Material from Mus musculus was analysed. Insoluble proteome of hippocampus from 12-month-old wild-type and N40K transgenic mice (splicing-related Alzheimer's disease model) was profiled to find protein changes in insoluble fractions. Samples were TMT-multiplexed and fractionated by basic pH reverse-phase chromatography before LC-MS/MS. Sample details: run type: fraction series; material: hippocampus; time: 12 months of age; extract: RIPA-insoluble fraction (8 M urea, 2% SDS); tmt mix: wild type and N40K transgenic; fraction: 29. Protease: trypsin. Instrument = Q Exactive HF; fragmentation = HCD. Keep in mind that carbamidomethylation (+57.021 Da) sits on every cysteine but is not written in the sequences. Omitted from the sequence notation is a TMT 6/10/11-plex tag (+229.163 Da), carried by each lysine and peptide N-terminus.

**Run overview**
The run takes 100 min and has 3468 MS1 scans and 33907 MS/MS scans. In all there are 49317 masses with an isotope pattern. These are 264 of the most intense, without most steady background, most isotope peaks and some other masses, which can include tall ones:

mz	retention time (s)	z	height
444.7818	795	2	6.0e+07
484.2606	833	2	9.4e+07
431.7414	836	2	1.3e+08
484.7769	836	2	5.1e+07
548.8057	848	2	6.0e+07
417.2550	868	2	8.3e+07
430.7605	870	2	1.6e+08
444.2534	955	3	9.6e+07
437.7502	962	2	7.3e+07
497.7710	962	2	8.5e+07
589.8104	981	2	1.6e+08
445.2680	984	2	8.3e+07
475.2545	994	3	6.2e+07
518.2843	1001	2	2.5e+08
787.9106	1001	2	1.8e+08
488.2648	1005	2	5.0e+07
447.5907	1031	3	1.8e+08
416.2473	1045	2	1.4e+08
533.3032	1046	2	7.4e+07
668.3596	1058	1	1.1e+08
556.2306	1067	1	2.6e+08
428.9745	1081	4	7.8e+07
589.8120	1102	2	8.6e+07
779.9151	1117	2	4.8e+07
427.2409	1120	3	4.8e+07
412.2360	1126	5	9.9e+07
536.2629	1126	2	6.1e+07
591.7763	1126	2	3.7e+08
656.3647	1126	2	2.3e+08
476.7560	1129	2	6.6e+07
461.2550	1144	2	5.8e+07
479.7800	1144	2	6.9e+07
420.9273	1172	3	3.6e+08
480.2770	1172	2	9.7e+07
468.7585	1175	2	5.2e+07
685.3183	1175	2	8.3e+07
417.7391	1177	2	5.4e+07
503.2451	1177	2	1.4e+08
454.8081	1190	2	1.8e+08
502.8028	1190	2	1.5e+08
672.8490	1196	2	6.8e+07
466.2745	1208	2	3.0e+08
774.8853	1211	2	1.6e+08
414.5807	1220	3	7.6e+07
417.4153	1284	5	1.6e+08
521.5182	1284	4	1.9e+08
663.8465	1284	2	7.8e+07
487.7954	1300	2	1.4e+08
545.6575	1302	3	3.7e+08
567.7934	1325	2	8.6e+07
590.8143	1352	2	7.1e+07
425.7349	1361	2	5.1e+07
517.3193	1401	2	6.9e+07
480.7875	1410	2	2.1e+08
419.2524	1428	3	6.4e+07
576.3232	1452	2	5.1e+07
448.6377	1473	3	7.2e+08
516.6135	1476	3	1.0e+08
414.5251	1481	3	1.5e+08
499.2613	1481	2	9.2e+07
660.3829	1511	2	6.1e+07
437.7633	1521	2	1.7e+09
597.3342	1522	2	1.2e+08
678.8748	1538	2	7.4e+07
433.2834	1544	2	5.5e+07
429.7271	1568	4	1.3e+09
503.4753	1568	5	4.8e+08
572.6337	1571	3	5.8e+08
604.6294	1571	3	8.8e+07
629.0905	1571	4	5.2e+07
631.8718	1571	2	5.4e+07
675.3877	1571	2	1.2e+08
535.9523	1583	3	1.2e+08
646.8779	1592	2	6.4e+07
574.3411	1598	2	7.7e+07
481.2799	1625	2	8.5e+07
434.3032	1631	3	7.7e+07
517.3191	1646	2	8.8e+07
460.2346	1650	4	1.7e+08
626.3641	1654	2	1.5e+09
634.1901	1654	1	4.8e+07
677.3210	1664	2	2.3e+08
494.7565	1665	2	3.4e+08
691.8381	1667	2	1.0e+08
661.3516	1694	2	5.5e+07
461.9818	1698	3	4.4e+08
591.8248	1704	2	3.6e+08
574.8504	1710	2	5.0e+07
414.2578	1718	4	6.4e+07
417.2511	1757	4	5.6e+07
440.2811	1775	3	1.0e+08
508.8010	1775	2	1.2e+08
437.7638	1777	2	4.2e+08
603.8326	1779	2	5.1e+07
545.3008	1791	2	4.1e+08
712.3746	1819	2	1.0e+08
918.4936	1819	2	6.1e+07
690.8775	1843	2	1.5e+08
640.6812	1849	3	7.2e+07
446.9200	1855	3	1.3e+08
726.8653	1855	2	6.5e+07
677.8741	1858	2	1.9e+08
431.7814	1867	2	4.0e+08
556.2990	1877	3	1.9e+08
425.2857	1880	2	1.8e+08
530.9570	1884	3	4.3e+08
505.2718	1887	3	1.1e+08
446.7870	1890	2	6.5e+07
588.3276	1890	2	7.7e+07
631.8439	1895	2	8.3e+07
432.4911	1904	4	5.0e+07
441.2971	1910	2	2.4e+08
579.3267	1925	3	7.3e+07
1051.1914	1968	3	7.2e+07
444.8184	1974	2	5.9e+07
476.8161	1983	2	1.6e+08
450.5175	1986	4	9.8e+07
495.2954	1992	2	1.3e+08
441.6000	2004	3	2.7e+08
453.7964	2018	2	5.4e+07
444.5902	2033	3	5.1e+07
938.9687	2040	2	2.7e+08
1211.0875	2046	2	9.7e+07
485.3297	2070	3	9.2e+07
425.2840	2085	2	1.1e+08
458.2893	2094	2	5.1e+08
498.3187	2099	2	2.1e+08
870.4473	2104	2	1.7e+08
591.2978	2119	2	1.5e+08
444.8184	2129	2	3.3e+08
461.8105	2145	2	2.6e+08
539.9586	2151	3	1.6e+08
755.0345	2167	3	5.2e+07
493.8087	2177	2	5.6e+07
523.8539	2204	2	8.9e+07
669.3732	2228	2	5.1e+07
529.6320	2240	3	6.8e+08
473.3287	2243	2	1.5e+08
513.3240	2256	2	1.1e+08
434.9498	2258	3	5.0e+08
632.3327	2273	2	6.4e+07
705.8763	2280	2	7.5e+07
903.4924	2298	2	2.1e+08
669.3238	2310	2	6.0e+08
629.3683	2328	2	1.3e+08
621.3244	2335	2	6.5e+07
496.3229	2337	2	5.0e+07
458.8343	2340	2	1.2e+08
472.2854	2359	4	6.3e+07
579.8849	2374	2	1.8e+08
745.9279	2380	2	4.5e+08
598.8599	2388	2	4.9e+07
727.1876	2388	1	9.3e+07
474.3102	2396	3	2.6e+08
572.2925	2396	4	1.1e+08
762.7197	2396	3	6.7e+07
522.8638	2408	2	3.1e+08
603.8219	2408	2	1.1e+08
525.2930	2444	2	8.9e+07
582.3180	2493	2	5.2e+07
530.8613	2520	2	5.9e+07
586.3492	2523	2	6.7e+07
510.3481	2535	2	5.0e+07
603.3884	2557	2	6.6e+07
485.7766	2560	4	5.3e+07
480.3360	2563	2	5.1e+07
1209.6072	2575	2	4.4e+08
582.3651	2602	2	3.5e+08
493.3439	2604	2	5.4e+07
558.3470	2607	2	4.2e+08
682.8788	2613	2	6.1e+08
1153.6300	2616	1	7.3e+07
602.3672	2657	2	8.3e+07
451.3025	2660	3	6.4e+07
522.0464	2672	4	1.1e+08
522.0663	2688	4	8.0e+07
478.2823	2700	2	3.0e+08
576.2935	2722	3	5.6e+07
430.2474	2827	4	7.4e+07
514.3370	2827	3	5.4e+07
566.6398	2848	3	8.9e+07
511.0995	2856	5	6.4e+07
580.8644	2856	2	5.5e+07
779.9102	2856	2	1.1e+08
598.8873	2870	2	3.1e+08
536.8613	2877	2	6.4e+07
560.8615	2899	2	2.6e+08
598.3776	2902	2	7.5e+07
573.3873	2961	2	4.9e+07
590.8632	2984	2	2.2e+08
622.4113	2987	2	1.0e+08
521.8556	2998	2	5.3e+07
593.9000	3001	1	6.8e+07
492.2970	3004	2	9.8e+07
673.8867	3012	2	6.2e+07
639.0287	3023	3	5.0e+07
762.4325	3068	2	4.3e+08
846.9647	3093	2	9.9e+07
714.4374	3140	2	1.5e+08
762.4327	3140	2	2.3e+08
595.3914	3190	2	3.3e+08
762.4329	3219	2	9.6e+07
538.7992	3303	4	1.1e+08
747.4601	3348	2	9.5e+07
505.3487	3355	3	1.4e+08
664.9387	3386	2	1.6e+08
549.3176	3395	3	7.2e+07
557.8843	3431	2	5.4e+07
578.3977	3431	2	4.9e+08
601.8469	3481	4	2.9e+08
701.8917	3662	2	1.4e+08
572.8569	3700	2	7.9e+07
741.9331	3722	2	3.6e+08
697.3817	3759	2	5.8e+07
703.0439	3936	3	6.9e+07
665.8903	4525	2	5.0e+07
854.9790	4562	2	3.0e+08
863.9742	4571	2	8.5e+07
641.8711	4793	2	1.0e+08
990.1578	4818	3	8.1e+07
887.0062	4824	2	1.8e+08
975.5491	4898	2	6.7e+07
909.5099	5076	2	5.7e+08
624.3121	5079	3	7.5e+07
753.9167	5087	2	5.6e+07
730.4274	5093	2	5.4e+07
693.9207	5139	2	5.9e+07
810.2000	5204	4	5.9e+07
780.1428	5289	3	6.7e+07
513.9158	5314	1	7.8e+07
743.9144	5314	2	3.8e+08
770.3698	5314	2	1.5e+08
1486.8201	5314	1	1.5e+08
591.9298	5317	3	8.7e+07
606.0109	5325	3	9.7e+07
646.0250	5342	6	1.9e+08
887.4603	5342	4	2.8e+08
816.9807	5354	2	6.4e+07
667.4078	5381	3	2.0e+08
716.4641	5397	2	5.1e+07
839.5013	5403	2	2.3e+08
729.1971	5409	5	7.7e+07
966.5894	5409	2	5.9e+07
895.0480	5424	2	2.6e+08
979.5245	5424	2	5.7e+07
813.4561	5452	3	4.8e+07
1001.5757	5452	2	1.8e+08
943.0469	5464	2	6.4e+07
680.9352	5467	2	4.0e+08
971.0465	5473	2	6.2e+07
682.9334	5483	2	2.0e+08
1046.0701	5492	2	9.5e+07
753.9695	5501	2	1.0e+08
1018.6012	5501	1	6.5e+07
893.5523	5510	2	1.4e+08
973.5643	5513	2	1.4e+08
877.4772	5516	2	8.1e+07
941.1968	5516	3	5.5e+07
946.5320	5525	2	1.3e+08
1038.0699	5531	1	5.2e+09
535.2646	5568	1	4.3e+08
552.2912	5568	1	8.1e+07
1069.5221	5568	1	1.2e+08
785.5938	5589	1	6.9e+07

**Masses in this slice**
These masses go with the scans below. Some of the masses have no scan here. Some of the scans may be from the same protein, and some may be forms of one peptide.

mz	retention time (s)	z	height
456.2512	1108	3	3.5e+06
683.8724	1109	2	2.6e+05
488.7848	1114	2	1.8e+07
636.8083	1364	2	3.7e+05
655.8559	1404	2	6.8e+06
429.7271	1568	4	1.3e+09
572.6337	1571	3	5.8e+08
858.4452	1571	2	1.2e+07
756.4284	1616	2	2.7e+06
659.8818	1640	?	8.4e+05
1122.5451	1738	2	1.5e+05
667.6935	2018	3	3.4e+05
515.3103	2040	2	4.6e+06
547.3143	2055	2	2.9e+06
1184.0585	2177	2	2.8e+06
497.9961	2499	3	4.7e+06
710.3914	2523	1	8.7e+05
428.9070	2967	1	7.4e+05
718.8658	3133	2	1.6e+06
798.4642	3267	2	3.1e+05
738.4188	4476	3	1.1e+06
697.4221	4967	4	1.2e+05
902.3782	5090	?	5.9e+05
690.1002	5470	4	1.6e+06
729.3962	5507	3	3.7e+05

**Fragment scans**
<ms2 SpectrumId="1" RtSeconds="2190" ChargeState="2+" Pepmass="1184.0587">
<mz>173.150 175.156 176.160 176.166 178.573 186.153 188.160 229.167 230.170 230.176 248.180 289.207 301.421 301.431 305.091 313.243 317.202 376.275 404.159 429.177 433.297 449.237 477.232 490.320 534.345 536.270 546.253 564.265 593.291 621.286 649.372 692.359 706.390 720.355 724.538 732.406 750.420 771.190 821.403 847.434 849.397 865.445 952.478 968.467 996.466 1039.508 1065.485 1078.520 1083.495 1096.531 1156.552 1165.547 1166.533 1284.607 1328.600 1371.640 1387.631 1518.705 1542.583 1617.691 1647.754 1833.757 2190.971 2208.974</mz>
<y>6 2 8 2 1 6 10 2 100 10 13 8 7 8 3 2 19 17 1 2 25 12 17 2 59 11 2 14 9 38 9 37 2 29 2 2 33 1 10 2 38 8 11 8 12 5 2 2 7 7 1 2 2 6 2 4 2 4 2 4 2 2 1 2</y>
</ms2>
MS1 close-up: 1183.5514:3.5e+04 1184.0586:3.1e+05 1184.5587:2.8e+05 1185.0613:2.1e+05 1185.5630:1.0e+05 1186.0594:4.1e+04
Peptide candidates:
#1 SCSGVEFSTSGSSN(+0.98)TDTGK, 99%
Explained peaks: 230.170 [intact tag], 289.207 [a1], 305.091 [int. CSG], 317.202 [b1], 376.275 [y1], 404.159 [int. CSGV], 433.297 [y2], 449.237 [a2], 477.232 [b2], 534.345 [y3], 536.270 [a3], 546.253 [b3-H2O], 564.265 [b3], 593.291 [a4], 621.286 [b4], 649.372 [y4], 692.359 [a5], 720.355 [b5], 732.406 [y5-H2O], 750.420 [y5], 821.403 [a6], 847.434 [y6-H2O], 849.397 [b6], 865.445 [y6], 952.478 [y7], 968.467 [a7], 996.466 [b7], 1039.508 [y8], 1065.485 [b8-H2O], 1078.520 [y9-H2O], 1083.495 [b8], 1096.531 [y9], 1165.547 [y10-H2O], 1166.533 [b9-H2O], 1284.607 [y11], 1328.600 [b11], 1371.640 [y12], 1518.705 [y13], 1617.691 [b14], 1647.754 [y14], 1833.757 [b16]

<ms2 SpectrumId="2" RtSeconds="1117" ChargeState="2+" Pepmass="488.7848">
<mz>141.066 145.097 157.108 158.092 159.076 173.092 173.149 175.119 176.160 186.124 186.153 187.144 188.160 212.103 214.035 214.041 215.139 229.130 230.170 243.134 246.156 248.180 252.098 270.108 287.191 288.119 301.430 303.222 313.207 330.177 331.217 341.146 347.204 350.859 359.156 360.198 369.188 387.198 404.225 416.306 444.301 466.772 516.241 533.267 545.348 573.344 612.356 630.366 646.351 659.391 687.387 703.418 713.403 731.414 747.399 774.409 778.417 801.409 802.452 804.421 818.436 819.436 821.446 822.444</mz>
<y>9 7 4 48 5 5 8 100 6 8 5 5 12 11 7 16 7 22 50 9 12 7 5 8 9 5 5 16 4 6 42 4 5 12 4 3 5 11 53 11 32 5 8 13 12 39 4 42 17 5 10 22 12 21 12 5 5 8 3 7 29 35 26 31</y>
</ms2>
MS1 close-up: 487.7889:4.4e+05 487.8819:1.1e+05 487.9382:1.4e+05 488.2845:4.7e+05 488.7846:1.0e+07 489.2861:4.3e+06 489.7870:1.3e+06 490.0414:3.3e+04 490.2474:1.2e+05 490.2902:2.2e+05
Peptide candidates:
#1 TIEGTAR, 99%
Explained peaks: 141.066 [int. GT-H2O], 145.097 [int. TA-CO], 157.108 [y1-H2O], 158.092 [y1-NH3], 159.076 [int. GT], 173.092 [int. TA], 175.119 [y1], 215.139 [int. IE-CO], 229.130 [y2-NH3], 230.170 [intact tag], 243.134 [int. IE], 246.156 [y2], 270.108 [int. EGT-H2O], 288.119 [int. EGT], 303.222 [a1], 330.177 [y3-NH3], 331.217 [b1], 347.204 [y3], 359.156 [int. EGTA], 387.198 [y4-NH3], 404.225 [y4], 416.306 [a2], 444.301 [b2], 516.241 [y5-NH3], 533.267 [y5], 545.348 [a3], 573.344 [b3], 612.356 [b4-H2O], 630.366 [b4], 646.351 [y6], 703.418 [a5], 713.403 [b5-H2O], 731.414 [b5], 802.452 [b6]

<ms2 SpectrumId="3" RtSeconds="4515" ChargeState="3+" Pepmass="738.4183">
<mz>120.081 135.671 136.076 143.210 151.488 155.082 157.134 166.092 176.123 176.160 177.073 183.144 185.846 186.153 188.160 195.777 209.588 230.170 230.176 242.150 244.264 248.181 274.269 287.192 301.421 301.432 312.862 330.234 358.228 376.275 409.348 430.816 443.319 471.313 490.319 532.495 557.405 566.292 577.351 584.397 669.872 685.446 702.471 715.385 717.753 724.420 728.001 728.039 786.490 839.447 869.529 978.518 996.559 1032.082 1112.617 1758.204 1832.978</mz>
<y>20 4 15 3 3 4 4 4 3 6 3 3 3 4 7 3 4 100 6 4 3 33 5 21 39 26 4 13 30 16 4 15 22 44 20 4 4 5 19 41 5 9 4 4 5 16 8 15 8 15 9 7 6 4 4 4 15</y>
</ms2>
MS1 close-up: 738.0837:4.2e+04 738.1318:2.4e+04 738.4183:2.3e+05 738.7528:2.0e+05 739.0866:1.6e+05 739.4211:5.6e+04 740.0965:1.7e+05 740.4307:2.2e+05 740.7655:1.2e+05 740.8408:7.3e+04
Peptide candidates:
#1 GAILTTM(+15.99)LATRN(+0.98)FSGGK, 90%
Explained peaks: 120.081 [Imm-F], 230.170 [intact tag], 287.192 [b1], 330.234 [a2], 358.228 [b2], 376.275 [y1], 443.319 [a3], 471.313 [b3], 490.319 [y3], 577.351 [y4], 584.397 [b4], 685.446 [b5], 724.420 [y5], 786.490 [b6], 839.447 [y6], 869.529 [b7-CH4SO], 978.518 [y7-NH3]

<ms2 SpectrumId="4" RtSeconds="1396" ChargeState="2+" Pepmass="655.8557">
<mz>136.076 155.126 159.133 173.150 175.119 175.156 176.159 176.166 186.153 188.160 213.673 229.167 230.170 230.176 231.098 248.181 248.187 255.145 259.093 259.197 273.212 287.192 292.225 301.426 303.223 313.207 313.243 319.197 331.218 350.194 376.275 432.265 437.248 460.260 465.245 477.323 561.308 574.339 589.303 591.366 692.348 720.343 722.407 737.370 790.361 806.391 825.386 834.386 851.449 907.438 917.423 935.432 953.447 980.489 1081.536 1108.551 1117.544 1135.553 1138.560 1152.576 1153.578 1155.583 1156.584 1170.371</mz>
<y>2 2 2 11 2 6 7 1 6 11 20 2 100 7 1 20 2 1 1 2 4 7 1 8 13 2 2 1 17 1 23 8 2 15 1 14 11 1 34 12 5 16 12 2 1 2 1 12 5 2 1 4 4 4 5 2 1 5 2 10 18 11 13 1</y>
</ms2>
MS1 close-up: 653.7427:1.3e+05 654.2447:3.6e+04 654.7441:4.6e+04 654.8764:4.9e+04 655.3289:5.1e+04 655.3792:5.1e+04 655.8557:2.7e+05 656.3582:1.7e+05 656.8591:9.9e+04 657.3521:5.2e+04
Peptide candidates:
#1 TEEMNTK, 99%
Explained peaks: 230.170 [intact tag], 303.223 [a1], 331.218 [b1], 376.275 [y1], 432.265 [a2], 460.260 [b2], 477.323 [y2], 561.308 [a3], 574.339 [y3-NH3], 589.303 [b3], 591.366 [y3], 692.348 [a4], 720.343 [b4], 722.407 [y4], 806.391 [a5], 834.386 [b5], 851.449 [y5], 907.438 [a6], 917.423 [b6-H2O], 935.432 [b6], 980.489 [y6]

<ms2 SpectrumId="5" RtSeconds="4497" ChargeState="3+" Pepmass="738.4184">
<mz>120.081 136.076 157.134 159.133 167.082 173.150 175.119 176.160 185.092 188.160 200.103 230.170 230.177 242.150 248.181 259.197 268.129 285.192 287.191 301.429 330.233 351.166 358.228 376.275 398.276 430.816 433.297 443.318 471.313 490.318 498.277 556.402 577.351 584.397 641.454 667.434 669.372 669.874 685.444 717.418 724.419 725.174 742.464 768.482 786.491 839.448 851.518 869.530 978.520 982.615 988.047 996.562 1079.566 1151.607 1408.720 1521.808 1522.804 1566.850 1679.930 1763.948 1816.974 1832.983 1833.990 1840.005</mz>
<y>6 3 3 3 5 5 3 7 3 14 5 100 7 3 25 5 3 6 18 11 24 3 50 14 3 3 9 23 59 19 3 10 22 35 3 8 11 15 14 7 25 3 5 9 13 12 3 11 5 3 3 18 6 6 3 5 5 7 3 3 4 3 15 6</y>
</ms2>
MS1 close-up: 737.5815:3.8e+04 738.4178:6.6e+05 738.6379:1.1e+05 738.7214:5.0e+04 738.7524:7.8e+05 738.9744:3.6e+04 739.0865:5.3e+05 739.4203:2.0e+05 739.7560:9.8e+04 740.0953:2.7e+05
The same precursor as scan 3 and at about the same time. Recurring here: scan 3's b4, b5, b6, y1, y3, y4, y5 and y6.
Peptide candidates:
#1 GAILTTM(+15.99)LATRN(+0.98)FSGGK, 99%
Explained peaks: 120.081 [Imm-F], 230.170 [intact tag], 259.197 [a1], 287.191 [b1], 330.233 [a2], 358.228 [b2], 376.275 [y1], 433.297 [y2], 443.318 [a3], 471.313 [b3], 490.318 [y3], 498.277 [y7^2], 556.402 [a4], 577.351 [y4], 584.397 [b4], 667.434 [b5-H2O], 685.444 [b5], 724.419 [y5], 768.482 [b6-H2O], 786.491 [b6], 839.448 [y6], 869.530 [b7-CH4SO], 978.520 [y7-NH3], 982.615 [b8-CH4SO], 1079.566 [y8-NH3]

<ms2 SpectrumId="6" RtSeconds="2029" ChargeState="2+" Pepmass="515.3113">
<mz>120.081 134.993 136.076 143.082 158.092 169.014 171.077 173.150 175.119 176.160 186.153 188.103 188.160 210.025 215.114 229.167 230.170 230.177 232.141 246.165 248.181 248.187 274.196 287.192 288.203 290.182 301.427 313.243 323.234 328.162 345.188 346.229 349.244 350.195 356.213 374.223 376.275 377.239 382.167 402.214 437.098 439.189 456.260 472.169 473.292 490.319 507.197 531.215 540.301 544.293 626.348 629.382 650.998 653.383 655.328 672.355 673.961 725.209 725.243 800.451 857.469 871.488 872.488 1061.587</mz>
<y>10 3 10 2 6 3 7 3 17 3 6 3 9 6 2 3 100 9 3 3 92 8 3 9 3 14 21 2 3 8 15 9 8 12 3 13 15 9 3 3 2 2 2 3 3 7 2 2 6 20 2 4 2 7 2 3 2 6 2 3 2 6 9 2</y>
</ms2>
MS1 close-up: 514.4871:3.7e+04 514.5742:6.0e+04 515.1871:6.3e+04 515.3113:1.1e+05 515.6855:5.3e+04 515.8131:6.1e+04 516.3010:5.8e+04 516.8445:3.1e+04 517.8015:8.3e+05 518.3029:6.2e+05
Peptide candidates: no confident match

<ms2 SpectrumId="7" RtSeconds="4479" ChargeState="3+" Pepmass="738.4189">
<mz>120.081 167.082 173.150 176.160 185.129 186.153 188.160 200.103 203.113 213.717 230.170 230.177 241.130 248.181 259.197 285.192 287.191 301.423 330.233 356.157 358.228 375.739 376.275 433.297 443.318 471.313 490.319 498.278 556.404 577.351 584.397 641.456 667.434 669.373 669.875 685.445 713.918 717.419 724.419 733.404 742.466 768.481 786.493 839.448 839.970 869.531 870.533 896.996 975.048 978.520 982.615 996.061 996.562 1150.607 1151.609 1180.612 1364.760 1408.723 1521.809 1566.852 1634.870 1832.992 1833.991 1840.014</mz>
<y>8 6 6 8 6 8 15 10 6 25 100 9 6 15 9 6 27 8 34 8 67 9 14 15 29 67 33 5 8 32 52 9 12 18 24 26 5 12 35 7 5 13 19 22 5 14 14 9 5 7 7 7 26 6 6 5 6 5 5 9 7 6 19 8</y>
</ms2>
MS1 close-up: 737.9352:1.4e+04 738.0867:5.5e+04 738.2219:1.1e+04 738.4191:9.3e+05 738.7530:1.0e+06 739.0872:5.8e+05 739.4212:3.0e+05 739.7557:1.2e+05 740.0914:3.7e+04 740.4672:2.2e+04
The same precursor as scan 5 and at about the same time. The peaks in common include scan 5's b6, y1, y2, y3, y4, y5, y6 and y7^2.
Peptide candidates:
#1 GAILTTM(+15.99)LATRN(+0.98)FSGGK, 99%
Explained peaks: 120.081 [Imm-F], 185.129 [int. AI], 230.170 [intact tag], 259.197 [a1], 287.191 [b1], 330.233 [a2], 358.228 [b2], 376.275 [y1], 433.297 [y2], 443.318 [a3], 471.313 [b3], 490.319 [y3], 498.278 [y7^2], 556.404 [a4], 577.351 [y4], 584.397 [b4], 667.434 [b5-H2O], 685.445 [b5], 724.419 [y5], 768.481 [b6-H2O], 786.493 [b6], 839.448 [y6], 869.531 [b7-CH4SO], 870.533 [b7-CH4SO iso1], 978.520 [y7-NH3], 982.615 [b8-CH4SO], 1150.607 [y9-NH3], 1151.609 [y9-NH3 iso1]

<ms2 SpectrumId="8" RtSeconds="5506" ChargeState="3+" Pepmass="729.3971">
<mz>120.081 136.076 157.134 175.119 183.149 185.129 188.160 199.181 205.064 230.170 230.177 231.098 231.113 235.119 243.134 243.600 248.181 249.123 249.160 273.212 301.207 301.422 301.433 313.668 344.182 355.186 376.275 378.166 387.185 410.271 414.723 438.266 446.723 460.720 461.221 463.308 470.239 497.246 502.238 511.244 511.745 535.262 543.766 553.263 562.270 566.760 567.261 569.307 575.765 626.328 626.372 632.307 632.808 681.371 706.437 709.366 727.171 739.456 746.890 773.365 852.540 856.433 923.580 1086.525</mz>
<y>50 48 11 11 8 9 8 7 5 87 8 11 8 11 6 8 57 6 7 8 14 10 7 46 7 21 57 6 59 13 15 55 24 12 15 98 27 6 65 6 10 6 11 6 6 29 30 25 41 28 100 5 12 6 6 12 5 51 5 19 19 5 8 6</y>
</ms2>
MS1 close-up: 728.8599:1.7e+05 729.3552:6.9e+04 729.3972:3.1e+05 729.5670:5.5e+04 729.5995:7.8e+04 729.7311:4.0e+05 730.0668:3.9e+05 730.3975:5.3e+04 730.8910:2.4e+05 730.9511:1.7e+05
Peptide candidates:
#1 AHMGM(+15.99)FTELAILYSK, 99%
Explained peaks: 120.081 [Imm-F], 136.076 [Imm-Y], 157.134 [int. LA-CO], 185.129 [int. LA], 205.064 [int. GM(+15.99)], 230.170 [intact tag], 231.098 [int. TE], 231.113 [int. FT-H2O], 243.134 [int. EL], 249.123 [int. FT], 273.212 [a1], 301.207 [b1], 313.668 [b4^2], 344.182 [int. TEL], 376.275 [y1], 378.166 [int. FTE], 387.185 [b5^2], 410.271 [a2], 438.266 [b2], 460.720 [b6^2], 463.308 [y2], 502.238 [b7-H2O^2], 511.244 [b7^2], 566.760 [b8-H2O^2], 567.261 [b8-H2O^2 iso1], 569.307 [b3], 575.765 [b8^2], 626.328 [b4], 626.372 [y3], 632.307 [b9^2], 709.366 [b5-CH4SO], 739.456 [y4], 773.365 [b5], 852.540 [y5], 856.433 [b6-CH4SO], 923.580 [y6], 1086.525 [b8-CH4SO]

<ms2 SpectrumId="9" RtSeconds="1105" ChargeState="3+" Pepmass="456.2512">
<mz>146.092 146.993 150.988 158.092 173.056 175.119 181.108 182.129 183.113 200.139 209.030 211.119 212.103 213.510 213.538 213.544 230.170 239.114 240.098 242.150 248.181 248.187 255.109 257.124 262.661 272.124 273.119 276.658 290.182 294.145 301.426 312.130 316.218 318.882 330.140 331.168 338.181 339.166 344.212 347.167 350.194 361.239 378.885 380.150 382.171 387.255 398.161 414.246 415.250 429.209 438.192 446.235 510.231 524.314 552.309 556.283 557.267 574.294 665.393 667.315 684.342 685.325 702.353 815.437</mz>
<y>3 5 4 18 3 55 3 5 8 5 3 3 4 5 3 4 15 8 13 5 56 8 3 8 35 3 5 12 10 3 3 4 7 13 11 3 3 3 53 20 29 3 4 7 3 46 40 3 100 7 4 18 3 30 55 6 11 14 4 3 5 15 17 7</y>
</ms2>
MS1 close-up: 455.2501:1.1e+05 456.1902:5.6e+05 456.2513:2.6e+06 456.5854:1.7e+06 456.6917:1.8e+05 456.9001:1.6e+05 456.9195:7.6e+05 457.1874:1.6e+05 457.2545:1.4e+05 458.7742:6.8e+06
Peptide candidates:
#1 NAHIQQVGDR, 99%
Explained peaks: 158.092 [y1-NH3], 173.056 [int. GD], 175.119 [y1], 230.170 [intact tag], 242.150 [int. IQ], 257.124 [int. QQ], 272.124 [int. VGD], 273.119 [y2-NH3], 276.658 [b3^2], 316.218 [a1], 330.140 [y3-NH3], 344.212 [b1], 347.167 [y3], 387.255 [a2], 415.250 [b2], 429.209 [y4-NH3], 446.235 [y4], 524.314 [a3], 552.309 [b3], 556.283 [y5-H2O], 557.267 [y5-NH3], 574.294 [y5], 665.393 [b4], 684.342 [y6-H2O], 685.325 [y6-NH3], 702.353 [y6], 815.437 [y7]

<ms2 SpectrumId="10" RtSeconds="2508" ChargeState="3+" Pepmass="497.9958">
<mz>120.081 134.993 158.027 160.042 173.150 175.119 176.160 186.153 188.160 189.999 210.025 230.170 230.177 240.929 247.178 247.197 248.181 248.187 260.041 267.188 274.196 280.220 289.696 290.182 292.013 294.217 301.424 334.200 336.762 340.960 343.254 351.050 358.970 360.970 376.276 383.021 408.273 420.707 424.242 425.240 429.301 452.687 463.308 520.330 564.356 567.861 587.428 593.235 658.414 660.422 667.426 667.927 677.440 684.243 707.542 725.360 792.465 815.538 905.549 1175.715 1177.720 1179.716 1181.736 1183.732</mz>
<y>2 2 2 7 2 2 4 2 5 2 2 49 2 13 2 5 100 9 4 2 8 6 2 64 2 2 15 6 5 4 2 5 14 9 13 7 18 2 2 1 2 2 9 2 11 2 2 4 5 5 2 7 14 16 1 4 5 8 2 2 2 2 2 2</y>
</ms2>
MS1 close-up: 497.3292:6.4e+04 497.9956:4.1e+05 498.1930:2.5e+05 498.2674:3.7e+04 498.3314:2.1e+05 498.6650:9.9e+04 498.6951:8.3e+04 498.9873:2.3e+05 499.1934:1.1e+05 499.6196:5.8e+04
Peptide candidates:
#1 KIDITSK, 99%
Explained peaks: 230.170 [intact tag], 294.217 [b1^2], 376.276 [y1], 408.273 [b3^2], 463.308 [y2], 564.356 [y3], 587.428 [b1], 677.440 [y4], 792.465 [y5], 815.538 [b3], 905.549 [y6]

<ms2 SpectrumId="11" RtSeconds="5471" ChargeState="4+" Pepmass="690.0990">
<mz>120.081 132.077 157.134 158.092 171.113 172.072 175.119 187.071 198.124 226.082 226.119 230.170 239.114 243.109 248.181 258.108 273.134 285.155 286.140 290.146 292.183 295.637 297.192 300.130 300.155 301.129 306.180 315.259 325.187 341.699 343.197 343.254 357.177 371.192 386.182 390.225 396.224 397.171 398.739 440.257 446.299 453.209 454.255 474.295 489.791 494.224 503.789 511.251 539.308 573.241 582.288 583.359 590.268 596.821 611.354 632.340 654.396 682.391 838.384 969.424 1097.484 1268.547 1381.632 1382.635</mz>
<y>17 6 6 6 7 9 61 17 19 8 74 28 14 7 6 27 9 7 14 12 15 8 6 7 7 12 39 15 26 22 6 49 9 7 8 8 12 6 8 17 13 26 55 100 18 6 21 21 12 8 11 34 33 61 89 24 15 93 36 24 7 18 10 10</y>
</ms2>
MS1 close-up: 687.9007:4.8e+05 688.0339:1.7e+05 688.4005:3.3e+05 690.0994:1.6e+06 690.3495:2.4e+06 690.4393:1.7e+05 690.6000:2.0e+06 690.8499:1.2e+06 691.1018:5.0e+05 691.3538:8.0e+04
Peptide candidates:
#1 LMHAPQVADAILGNQMFTHYDR, 99%
Explained peaks: 120.081 [Imm-F], 158.092 [y1-NH3], 171.113 [int. VA], 172.072 [int. GN], 175.119 [y1], 187.071 [int. AD], 198.124 [int. PQ-CO], 226.119 [int. PQ], 230.170 [intact tag], 239.114 [int. TH], 243.109 [int. NQ], 258.108 [int. ADA], 273.134 [int. HY-CO], 285.155 [int. LGN], 286.140 [int. VAD], 290.146 [y2], 295.637 [y4^2], 300.130 [int. GNQ], 300.155 [int. DAI], 301.129 [int. HY], 306.180 [b3^2], 315.259 [a1], 325.187 [int. PQV], 341.699 [b4^2], 343.254 [b1], 357.177 [int. VADA], 371.192 [int. ADAI], 386.182 [int. FTH], 390.225 [b5^2], 396.224 [int. APQV], 446.299 [a2], 453.209 [y3], 454.255 [b6^2], 474.295 [b2], 503.789 [b7^2], 511.251 [int. PQVAD], 539.308 [b8^2], 573.241 [y4-NH3], 582.288 [int. PQVADA], 583.359 [a3], 590.268 [y4], 596.821 [b9^2], 611.354 [b3], 632.340 [b10^2], 654.396 [a4], 682.391 [b4], 838.384 [y6], 969.424 [y7], 1097.484 [y8], 1268.547 [y10], 1381.632 [y11], 1382.635 [y11 iso1]

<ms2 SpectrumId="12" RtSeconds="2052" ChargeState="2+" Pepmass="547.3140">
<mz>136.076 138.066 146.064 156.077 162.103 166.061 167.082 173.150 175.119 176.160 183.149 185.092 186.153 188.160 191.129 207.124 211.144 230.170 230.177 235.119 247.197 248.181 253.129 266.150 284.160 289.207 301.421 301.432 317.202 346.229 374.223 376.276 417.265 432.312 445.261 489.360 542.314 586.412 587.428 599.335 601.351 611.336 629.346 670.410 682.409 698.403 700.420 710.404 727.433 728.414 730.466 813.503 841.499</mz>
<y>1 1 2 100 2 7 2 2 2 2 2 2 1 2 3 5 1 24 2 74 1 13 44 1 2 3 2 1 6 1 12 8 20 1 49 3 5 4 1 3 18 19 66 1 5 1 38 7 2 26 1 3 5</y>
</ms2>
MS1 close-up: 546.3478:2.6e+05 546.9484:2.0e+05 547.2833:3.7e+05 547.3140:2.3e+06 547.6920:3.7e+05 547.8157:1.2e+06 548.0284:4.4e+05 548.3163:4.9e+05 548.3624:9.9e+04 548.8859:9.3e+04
Peptide candidates:
#1 SGAPSVLPH, 99%
Explained peaks: 138.066 [y1-H2O], 156.077 [y1], 167.082 [int. PS-H2O], 183.149 [int. LP-CO], 185.092 [int. PS], 211.144 [int. LP], 230.170 [intact tag], 235.119 [y2-H2O], 253.129 [y2], 266.150 [int. PSV-H2O], 284.160 [int. PSV], 289.207 [a1], 317.202 [b1], 346.229 [a2], 374.223 [b2], 417.265 [a3], 445.261 [b3], 542.314 [b4], 601.351 [a5], 611.336 [b5-H2O], 629.346 [b5], 700.420 [a6], 710.404 [b6-H2O], 728.414 [b6], 813.503 [a7], 841.499 [b7]

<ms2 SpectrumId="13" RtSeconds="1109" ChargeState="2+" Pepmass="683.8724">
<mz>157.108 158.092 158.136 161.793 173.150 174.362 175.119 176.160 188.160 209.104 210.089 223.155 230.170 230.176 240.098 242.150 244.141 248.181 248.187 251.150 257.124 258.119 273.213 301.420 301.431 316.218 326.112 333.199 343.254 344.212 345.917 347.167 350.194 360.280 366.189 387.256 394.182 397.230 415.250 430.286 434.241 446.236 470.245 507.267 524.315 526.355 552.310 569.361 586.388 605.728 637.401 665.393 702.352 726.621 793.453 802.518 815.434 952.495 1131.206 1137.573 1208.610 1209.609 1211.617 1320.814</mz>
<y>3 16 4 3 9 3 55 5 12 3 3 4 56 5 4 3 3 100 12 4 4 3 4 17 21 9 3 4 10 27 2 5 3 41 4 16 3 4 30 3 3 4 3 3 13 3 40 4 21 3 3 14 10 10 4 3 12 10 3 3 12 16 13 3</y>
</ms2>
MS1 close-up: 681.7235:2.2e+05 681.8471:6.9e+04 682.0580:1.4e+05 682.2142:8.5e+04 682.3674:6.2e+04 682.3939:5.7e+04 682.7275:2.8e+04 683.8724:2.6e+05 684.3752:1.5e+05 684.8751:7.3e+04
The same neutral mass as scan 9, at another charge and at about the same time. Recurring here: scan 9's b2, b3, b4, y1, y3, y4, y6 and y7.
Peptide candidates:
#1 NAHIQQVGDR, 99%
Explained peaks: 157.108 [y1-H2O], 158.092 [y1-NH3], 175.119 [y1], 230.170 [intact tag], 316.218 [a1], 344.212 [b1], 347.167 [y3], 387.256 [a2], 397.230 [b5^2], 415.250 [b2], 446.236 [y4], 507.267 [int. HIQQ], 524.315 [a3], 552.310 [b3], 637.401 [a4], 665.393 [b4], 702.352 [y6], 793.453 [b5], 815.434 [y7], 952.495 [y8]

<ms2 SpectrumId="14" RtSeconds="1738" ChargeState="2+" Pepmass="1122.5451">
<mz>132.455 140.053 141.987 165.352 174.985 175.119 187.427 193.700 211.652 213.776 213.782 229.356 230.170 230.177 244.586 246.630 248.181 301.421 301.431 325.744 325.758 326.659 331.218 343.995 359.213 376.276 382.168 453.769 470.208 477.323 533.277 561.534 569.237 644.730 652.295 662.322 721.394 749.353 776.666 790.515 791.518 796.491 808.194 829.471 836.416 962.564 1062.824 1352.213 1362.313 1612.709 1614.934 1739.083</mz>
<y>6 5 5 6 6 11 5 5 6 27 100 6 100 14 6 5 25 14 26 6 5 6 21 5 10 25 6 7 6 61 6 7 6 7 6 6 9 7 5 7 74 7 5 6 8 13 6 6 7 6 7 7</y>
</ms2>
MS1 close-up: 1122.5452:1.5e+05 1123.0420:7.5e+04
Peptide candidates:
#1 ESSESTNTTIEDEDTK, 99%
Explained peaks: 230.170 [intact tag], 331.218 [a1], 359.213 [b1], 376.276 [y1], 477.323 [y2], 533.277 [b3], 662.322 [b4], 721.394 [y4], 749.353 [b5], 836.416 [y5]

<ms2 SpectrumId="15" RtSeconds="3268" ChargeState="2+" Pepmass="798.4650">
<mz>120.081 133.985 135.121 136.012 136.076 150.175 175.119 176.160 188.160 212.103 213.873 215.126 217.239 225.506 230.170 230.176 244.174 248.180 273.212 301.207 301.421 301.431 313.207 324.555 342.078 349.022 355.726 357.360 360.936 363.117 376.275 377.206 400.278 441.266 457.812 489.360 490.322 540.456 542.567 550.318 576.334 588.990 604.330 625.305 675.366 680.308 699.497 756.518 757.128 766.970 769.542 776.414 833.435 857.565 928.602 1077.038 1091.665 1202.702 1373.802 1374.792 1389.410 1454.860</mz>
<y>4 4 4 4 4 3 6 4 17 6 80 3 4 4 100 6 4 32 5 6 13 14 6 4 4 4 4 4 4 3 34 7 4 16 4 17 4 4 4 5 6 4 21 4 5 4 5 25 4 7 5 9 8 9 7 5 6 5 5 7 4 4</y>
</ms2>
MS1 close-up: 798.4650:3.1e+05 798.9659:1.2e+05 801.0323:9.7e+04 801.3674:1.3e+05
Peptide candidates:
#1 M(+15.99)QYATGPLLK, 99%
Explained peaks: 136.076 [Imm-Y], 230.170 [intact tag], 376.275 [y1], 377.206 [b1], 441.266 [b2-CH4SO], 489.360 [y2], 604.330 [b3-CH4SO], 675.366 [b4-CH4SO], 699.497 [y4], 756.518 [y5], 776.414 [b5-CH4SO], 833.435 [b6-CH4SO], 857.565 [y6], 928.602 [y7], 1091.665 [y8], 1202.702 [y9-NH3]

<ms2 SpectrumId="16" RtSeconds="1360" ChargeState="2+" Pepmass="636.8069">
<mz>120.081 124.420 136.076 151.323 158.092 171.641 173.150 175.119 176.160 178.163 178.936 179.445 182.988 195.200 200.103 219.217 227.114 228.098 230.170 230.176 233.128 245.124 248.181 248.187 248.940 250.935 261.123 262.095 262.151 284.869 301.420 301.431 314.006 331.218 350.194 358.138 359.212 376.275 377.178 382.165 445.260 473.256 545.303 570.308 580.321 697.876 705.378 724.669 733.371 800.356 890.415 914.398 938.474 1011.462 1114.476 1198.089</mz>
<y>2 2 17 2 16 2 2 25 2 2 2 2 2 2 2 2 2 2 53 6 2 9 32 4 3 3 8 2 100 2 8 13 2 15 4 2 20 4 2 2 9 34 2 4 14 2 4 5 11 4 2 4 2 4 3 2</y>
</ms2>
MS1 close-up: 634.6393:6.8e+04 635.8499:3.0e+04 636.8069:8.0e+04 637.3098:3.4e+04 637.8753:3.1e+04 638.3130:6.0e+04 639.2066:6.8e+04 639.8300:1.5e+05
Peptide candidates:
#1 ENPYYDSR, 99%
Explained peaks: 136.076 [Imm-Y], 158.092 [y1-NH3], 175.119 [y1], 230.170 [intact tag], 233.128 [int. PY-CO], 245.124 [y2-NH3], 261.123 [int. PY], 262.151 [y2], 331.218 [a1], 359.212 [b1], 377.178 [y3], 445.260 [a2], 473.256 [b2], 570.308 [b3], 705.378 [a4], 733.371 [b4], 800.356 [y6], 914.398 [y7], 1011.462 [b6]

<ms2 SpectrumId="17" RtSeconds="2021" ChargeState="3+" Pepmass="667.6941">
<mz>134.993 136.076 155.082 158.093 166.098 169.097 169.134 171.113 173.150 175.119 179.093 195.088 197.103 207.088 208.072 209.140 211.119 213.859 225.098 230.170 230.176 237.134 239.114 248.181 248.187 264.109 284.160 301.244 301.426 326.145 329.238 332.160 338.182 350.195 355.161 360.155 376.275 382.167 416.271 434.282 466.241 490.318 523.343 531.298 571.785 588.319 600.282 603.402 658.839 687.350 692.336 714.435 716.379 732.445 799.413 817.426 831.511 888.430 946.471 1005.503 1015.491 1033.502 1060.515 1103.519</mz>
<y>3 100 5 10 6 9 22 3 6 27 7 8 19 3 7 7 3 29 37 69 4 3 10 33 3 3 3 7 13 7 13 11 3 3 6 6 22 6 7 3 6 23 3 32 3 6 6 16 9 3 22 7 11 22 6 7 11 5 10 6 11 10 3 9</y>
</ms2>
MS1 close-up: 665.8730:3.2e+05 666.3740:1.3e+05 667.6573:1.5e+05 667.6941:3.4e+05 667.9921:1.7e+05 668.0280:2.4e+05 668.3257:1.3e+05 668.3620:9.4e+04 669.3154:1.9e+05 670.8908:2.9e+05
Peptide candidates:
#1 VSN(+0.98)GQTESHVELNK, 99%
Explained peaks: 230.170 [intact tag], 301.244 [a1], 329.238 [b1], 376.275 [y1], 416.271 [b2], 490.318 [y2], 531.298 [b3], 588.319 [b4], 603.402 [y3], 714.435 [y4-H2O], 716.379 [b5], 732.445 [y4], 799.413 [b6-H2O], 817.426 [b6], 831.511 [y5], 946.471 [b7], 1005.503 [a8], 1015.491 [b8-H2O], 1033.502 [b8]

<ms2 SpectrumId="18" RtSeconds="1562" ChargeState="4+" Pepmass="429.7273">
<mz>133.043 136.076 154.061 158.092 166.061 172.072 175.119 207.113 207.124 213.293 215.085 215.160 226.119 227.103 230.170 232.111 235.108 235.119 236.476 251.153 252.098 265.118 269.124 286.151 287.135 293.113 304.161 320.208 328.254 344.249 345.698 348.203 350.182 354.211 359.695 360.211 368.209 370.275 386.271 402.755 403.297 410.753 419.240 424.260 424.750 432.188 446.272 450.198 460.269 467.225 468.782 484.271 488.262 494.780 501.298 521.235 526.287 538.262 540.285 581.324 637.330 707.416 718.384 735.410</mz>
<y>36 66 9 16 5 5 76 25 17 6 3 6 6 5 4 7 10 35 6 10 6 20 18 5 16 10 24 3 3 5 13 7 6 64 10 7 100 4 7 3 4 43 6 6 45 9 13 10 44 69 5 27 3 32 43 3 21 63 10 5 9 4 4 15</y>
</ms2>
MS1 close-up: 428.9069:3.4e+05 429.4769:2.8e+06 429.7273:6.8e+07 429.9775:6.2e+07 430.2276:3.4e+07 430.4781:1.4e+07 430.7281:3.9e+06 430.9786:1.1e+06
Peptide candidates:
#1 RDPHLACVAYER, 99%
Explained peaks: 133.043 [Imm-C(cam)], 136.076 [Imm-Y], 158.092 [y1-NH3], 175.119 [y1], 207.113 [int. AY-CO], 207.124 [int. PH-CO], 230.170 [intact tag], 235.108 [int. AY], 235.119 [int. PH], 251.153 [b2^2], 265.118 [int. YE-CO], 286.151 [y2-H2O], 287.135 [y2-NH3], 293.113 [int. YE], 304.161 [y2], 348.203 [int. PHL], 359.695 [b4-NH3^2], 368.209 [b4^2], 386.271 [b1], 419.240 [int. PHLA], 424.750 [b5^2], 450.198 [y3-NH3], 460.269 [b6^2], 467.225 [y3], 484.271 [b2-NH3], 501.298 [b2], 521.235 [y4-NH3], 538.262 [y4], 540.285 [b7^2], 581.324 [b3-NH3], 637.330 [y5], 707.416 [a4], 718.384 [b4-NH3], 735.410 [b4]

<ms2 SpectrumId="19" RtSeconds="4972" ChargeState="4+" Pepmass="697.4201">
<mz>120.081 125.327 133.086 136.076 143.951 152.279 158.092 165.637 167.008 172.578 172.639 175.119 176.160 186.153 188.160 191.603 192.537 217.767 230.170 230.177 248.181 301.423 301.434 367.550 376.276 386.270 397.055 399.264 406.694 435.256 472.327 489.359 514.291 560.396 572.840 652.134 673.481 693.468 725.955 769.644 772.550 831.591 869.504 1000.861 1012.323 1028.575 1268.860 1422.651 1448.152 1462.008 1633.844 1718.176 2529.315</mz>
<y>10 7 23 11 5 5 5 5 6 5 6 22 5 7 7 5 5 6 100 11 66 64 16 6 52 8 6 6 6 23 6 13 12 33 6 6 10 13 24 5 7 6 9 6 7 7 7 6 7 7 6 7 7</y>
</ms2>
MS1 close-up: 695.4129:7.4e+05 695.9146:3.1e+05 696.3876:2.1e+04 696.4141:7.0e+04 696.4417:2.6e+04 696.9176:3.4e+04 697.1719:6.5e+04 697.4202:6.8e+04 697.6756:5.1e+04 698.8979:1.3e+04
Peptide candidates:
#1 RPISADSAIM(+15.99)NPASKVIALK selected as M+1, 60%
#2 RPISADSAIMNP(+15.99)ASKVIALK selected as M+1, 20%
#3 RPISADSAIM(+15.99)N(+0.98)PASKVIALK, 5%
Explained peaks for the first candidate: 230.170 [intact tag], 376.276 [y1], 386.270 [b1], 435.256 [b6^2], 489.359 [y2], 514.291 [b8^2], 560.396 [y3], 673.481 [y4], 772.550 [y5], 869.504 [b6]

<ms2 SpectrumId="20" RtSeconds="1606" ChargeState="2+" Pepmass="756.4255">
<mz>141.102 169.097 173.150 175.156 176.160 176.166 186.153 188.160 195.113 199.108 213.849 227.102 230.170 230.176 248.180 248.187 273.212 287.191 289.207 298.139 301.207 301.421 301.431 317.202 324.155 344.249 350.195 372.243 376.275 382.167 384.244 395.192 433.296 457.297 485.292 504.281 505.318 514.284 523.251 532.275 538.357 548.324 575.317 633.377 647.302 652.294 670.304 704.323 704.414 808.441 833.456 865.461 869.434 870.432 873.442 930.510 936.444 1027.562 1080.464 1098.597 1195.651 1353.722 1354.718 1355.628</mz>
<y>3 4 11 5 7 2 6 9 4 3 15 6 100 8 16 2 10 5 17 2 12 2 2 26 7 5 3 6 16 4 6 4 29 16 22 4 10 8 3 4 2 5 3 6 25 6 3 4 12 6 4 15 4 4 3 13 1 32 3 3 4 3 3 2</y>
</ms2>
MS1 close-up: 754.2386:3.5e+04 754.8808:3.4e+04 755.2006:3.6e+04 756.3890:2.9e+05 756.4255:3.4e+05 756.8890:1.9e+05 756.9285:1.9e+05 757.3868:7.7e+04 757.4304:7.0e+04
Peptide candidates:
#1 SPAPPEAQEK, 99%
Explained peaks: 230.170 [intact tag], 289.207 [a1], 298.139 [int. PEA], 317.202 [b1], 324.155 [int. PPE], 376.275 [y1], 395.192 [int. APPE], 457.297 [a3], 485.292 [b3], 505.318 [y2], 514.284 [y7^2], 523.251 [int. PPEAQ], 633.377 [y3], 652.294 [int. PPEAQE], 704.414 [y4], 808.441 [b6], 833.456 [y5], 930.510 [y6], 1027.562 [y7], 1098.597 [y8], 1195.651 [y9]

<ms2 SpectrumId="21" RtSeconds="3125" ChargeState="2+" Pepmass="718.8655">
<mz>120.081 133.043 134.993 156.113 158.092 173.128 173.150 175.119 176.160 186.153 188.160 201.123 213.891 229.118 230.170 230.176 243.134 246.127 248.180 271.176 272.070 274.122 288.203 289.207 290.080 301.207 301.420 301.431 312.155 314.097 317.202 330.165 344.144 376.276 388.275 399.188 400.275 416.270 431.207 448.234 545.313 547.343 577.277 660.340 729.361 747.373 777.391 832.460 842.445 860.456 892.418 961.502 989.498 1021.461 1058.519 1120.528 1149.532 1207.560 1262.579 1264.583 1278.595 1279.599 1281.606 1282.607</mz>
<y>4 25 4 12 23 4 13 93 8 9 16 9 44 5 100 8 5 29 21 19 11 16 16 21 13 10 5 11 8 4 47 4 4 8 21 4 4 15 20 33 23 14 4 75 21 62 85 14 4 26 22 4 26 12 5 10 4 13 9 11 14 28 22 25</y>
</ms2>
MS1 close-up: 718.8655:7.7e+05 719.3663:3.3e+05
Peptide candidates:
#1 SVEDSLECLR, 99%
Explained peaks: 133.043 [Imm-C(cam)], 158.092 [y1-NH3], 173.128 [int. SL-CO], 175.119 [y1], 201.123 [int. SL], 229.118 [int. VE], 230.170 [intact tag], 243.134 [int. LE], 246.127 [int. CL-CO], 271.176 [y2-NH3], 272.070 [int. EC-H2O], 274.122 [int. CL], 288.203 [y2], 289.207 [a1], 290.080 [int. EC], 312.155 [int. SLE-H2O], 317.202 [b1], 330.165 [int. SLE], 344.144 [int. VED], 388.275 [a2], 416.270 [b2], 431.207 [y3-NH3], 448.234 [y3], 545.313 [b3], 577.277 [y4], 660.340 [b4], 729.361 [b5-H2O], 747.373 [b5], 777.391 [y6], 832.460 [a6], 842.445 [b6-H2O], 860.456 [b6], 892.418 [y7], 961.502 [a7], 989.498 [b7], 1021.461 [y8], 1120.528 [y9], 1149.532 [b8]

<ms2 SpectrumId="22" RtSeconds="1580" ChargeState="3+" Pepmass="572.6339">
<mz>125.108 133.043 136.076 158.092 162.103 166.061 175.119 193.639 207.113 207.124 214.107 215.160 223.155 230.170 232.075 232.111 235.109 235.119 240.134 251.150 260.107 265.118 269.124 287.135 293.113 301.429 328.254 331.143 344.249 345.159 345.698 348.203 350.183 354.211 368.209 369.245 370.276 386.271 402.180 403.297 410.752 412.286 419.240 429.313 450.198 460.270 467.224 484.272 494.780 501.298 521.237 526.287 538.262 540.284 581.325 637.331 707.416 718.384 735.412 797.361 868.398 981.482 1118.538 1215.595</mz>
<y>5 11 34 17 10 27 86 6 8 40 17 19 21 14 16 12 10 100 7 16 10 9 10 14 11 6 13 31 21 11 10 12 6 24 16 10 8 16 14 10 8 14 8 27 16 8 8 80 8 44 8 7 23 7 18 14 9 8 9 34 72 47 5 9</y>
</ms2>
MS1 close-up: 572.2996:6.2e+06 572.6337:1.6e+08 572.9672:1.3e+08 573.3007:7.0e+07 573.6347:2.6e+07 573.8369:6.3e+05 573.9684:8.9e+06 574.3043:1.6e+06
The same neutral mass as scan 18, at another charge and at about the same time. Shared peaks include that scan's b4, b4^2, b6^2, b7^2, y1, y3, y4 and y5.
Peptide candidates:
#1 RDPHLACVAYER, 99%
Explained peaks: 133.043 [Imm-C(cam)], 136.076 [Imm-Y], 158.092 [y1-NH3], 175.119 [y1], 193.639 [b1^2], 207.113 [int. AY-CO], 207.124 [int. PH-CO], 230.170 [intact tag], 232.075 [int. AC], 232.111 [int. CV-CO], 235.109 [int. AY], 235.119 [int. PH], 251.150 [b2^2], 260.107 [int. CV], 265.118 [int. YE-CO], 287.135 [y2-NH3], 293.113 [int. YE], 331.143 [int. ACV], 345.159 [int. LAC], 348.203 [int. PHL], 368.209 [b4^2], 386.271 [b1], 402.180 [int. ACVA], 419.240 [int. PHLA], 450.198 [y3-NH3], 460.270 [b6^2], 467.224 [y3], 484.272 [b2-NH3], 501.298 [b2], 521.237 [y4-NH3], 538.262 [y4], 540.284 [b7^2], 581.325 [b3-NH3], 637.331 [y5], 707.416 [a4], 718.384 [b4-NH3], 735.412 [b4], 797.361 [y6], 868.398 [y7], 981.482 [y8], 1118.538 [y9], 1215.595 [y10]

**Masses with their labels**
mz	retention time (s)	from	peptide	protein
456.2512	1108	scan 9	NAHIQQVGDR	Cltc
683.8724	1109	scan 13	NAHIQQVGDR	Cltc
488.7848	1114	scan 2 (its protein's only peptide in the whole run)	TIEGTAR	Slc8a1 (rests on one peptide)
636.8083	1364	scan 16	ENPYYDSR	Cltc
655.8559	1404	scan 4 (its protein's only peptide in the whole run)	TEEMNTK	Ppfia2 (rests on one peptide)
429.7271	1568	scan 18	RDPHLACVAYER	Cltc
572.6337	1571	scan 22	RDPHLACVAYER	Cltc
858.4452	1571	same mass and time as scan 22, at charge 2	RDPHLACVAYER	Cltc
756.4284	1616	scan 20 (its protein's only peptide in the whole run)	SPAPPEAQEK	Cox17 (rests on one peptide)
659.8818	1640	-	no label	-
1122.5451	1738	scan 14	ESSESTNTTIEDEDTK	Camk2a
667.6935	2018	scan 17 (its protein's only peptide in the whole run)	VSN(+0.98)GQTESHVELNK	Epb41l1 (rests on one peptide)
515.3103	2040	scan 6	no label	-
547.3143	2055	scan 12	SGAPSVLPH	Camk2a
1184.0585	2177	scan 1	SCSGVEFSTSGSSN(+0.98)TDTGK	Vdac2
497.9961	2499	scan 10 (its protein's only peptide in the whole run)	KIDITSK	Sh3gl3 (rests on one peptide)
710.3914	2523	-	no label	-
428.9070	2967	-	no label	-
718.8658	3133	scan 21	SVEDSLECLR	Cltc
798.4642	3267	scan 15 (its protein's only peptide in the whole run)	M(+15.99)QYATGPLLK	Selenot (rests on one peptide)
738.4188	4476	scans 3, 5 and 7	GAILTTM(+15.99)LATRN(+0.98)FSGGK	Camk2a
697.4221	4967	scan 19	RPISADSAIM(+15.99)NPASKVIALK selected as M+1 (modification uncertain)	Cltc
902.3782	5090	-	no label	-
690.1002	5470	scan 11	LMHAPQVADAILGNQMFTHYDR	Cltc
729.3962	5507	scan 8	AHMGM(+15.99)FTELAILYSK	Cltc

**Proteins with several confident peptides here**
- Scans 3, 5, 7, 12 and 14: 3 peptides of Calcium/calmodulin-dependent protein kinase type II subunit alpha (Camk2a, P11798). These scans cover residues 301-317, 329-344 and 470-478 of its 478 residues.
- Scans 8, 9, 11, 13, 16, 18, 19, 21 and 22: 7 peptides of Clathrin heavy chain 1 (Cltc, Q68FD5). These scans cover residues 64-83, 589-610, 659-668, 896-903, 912-923, 1195-1204 and 1312-1326 of its 1675 residues.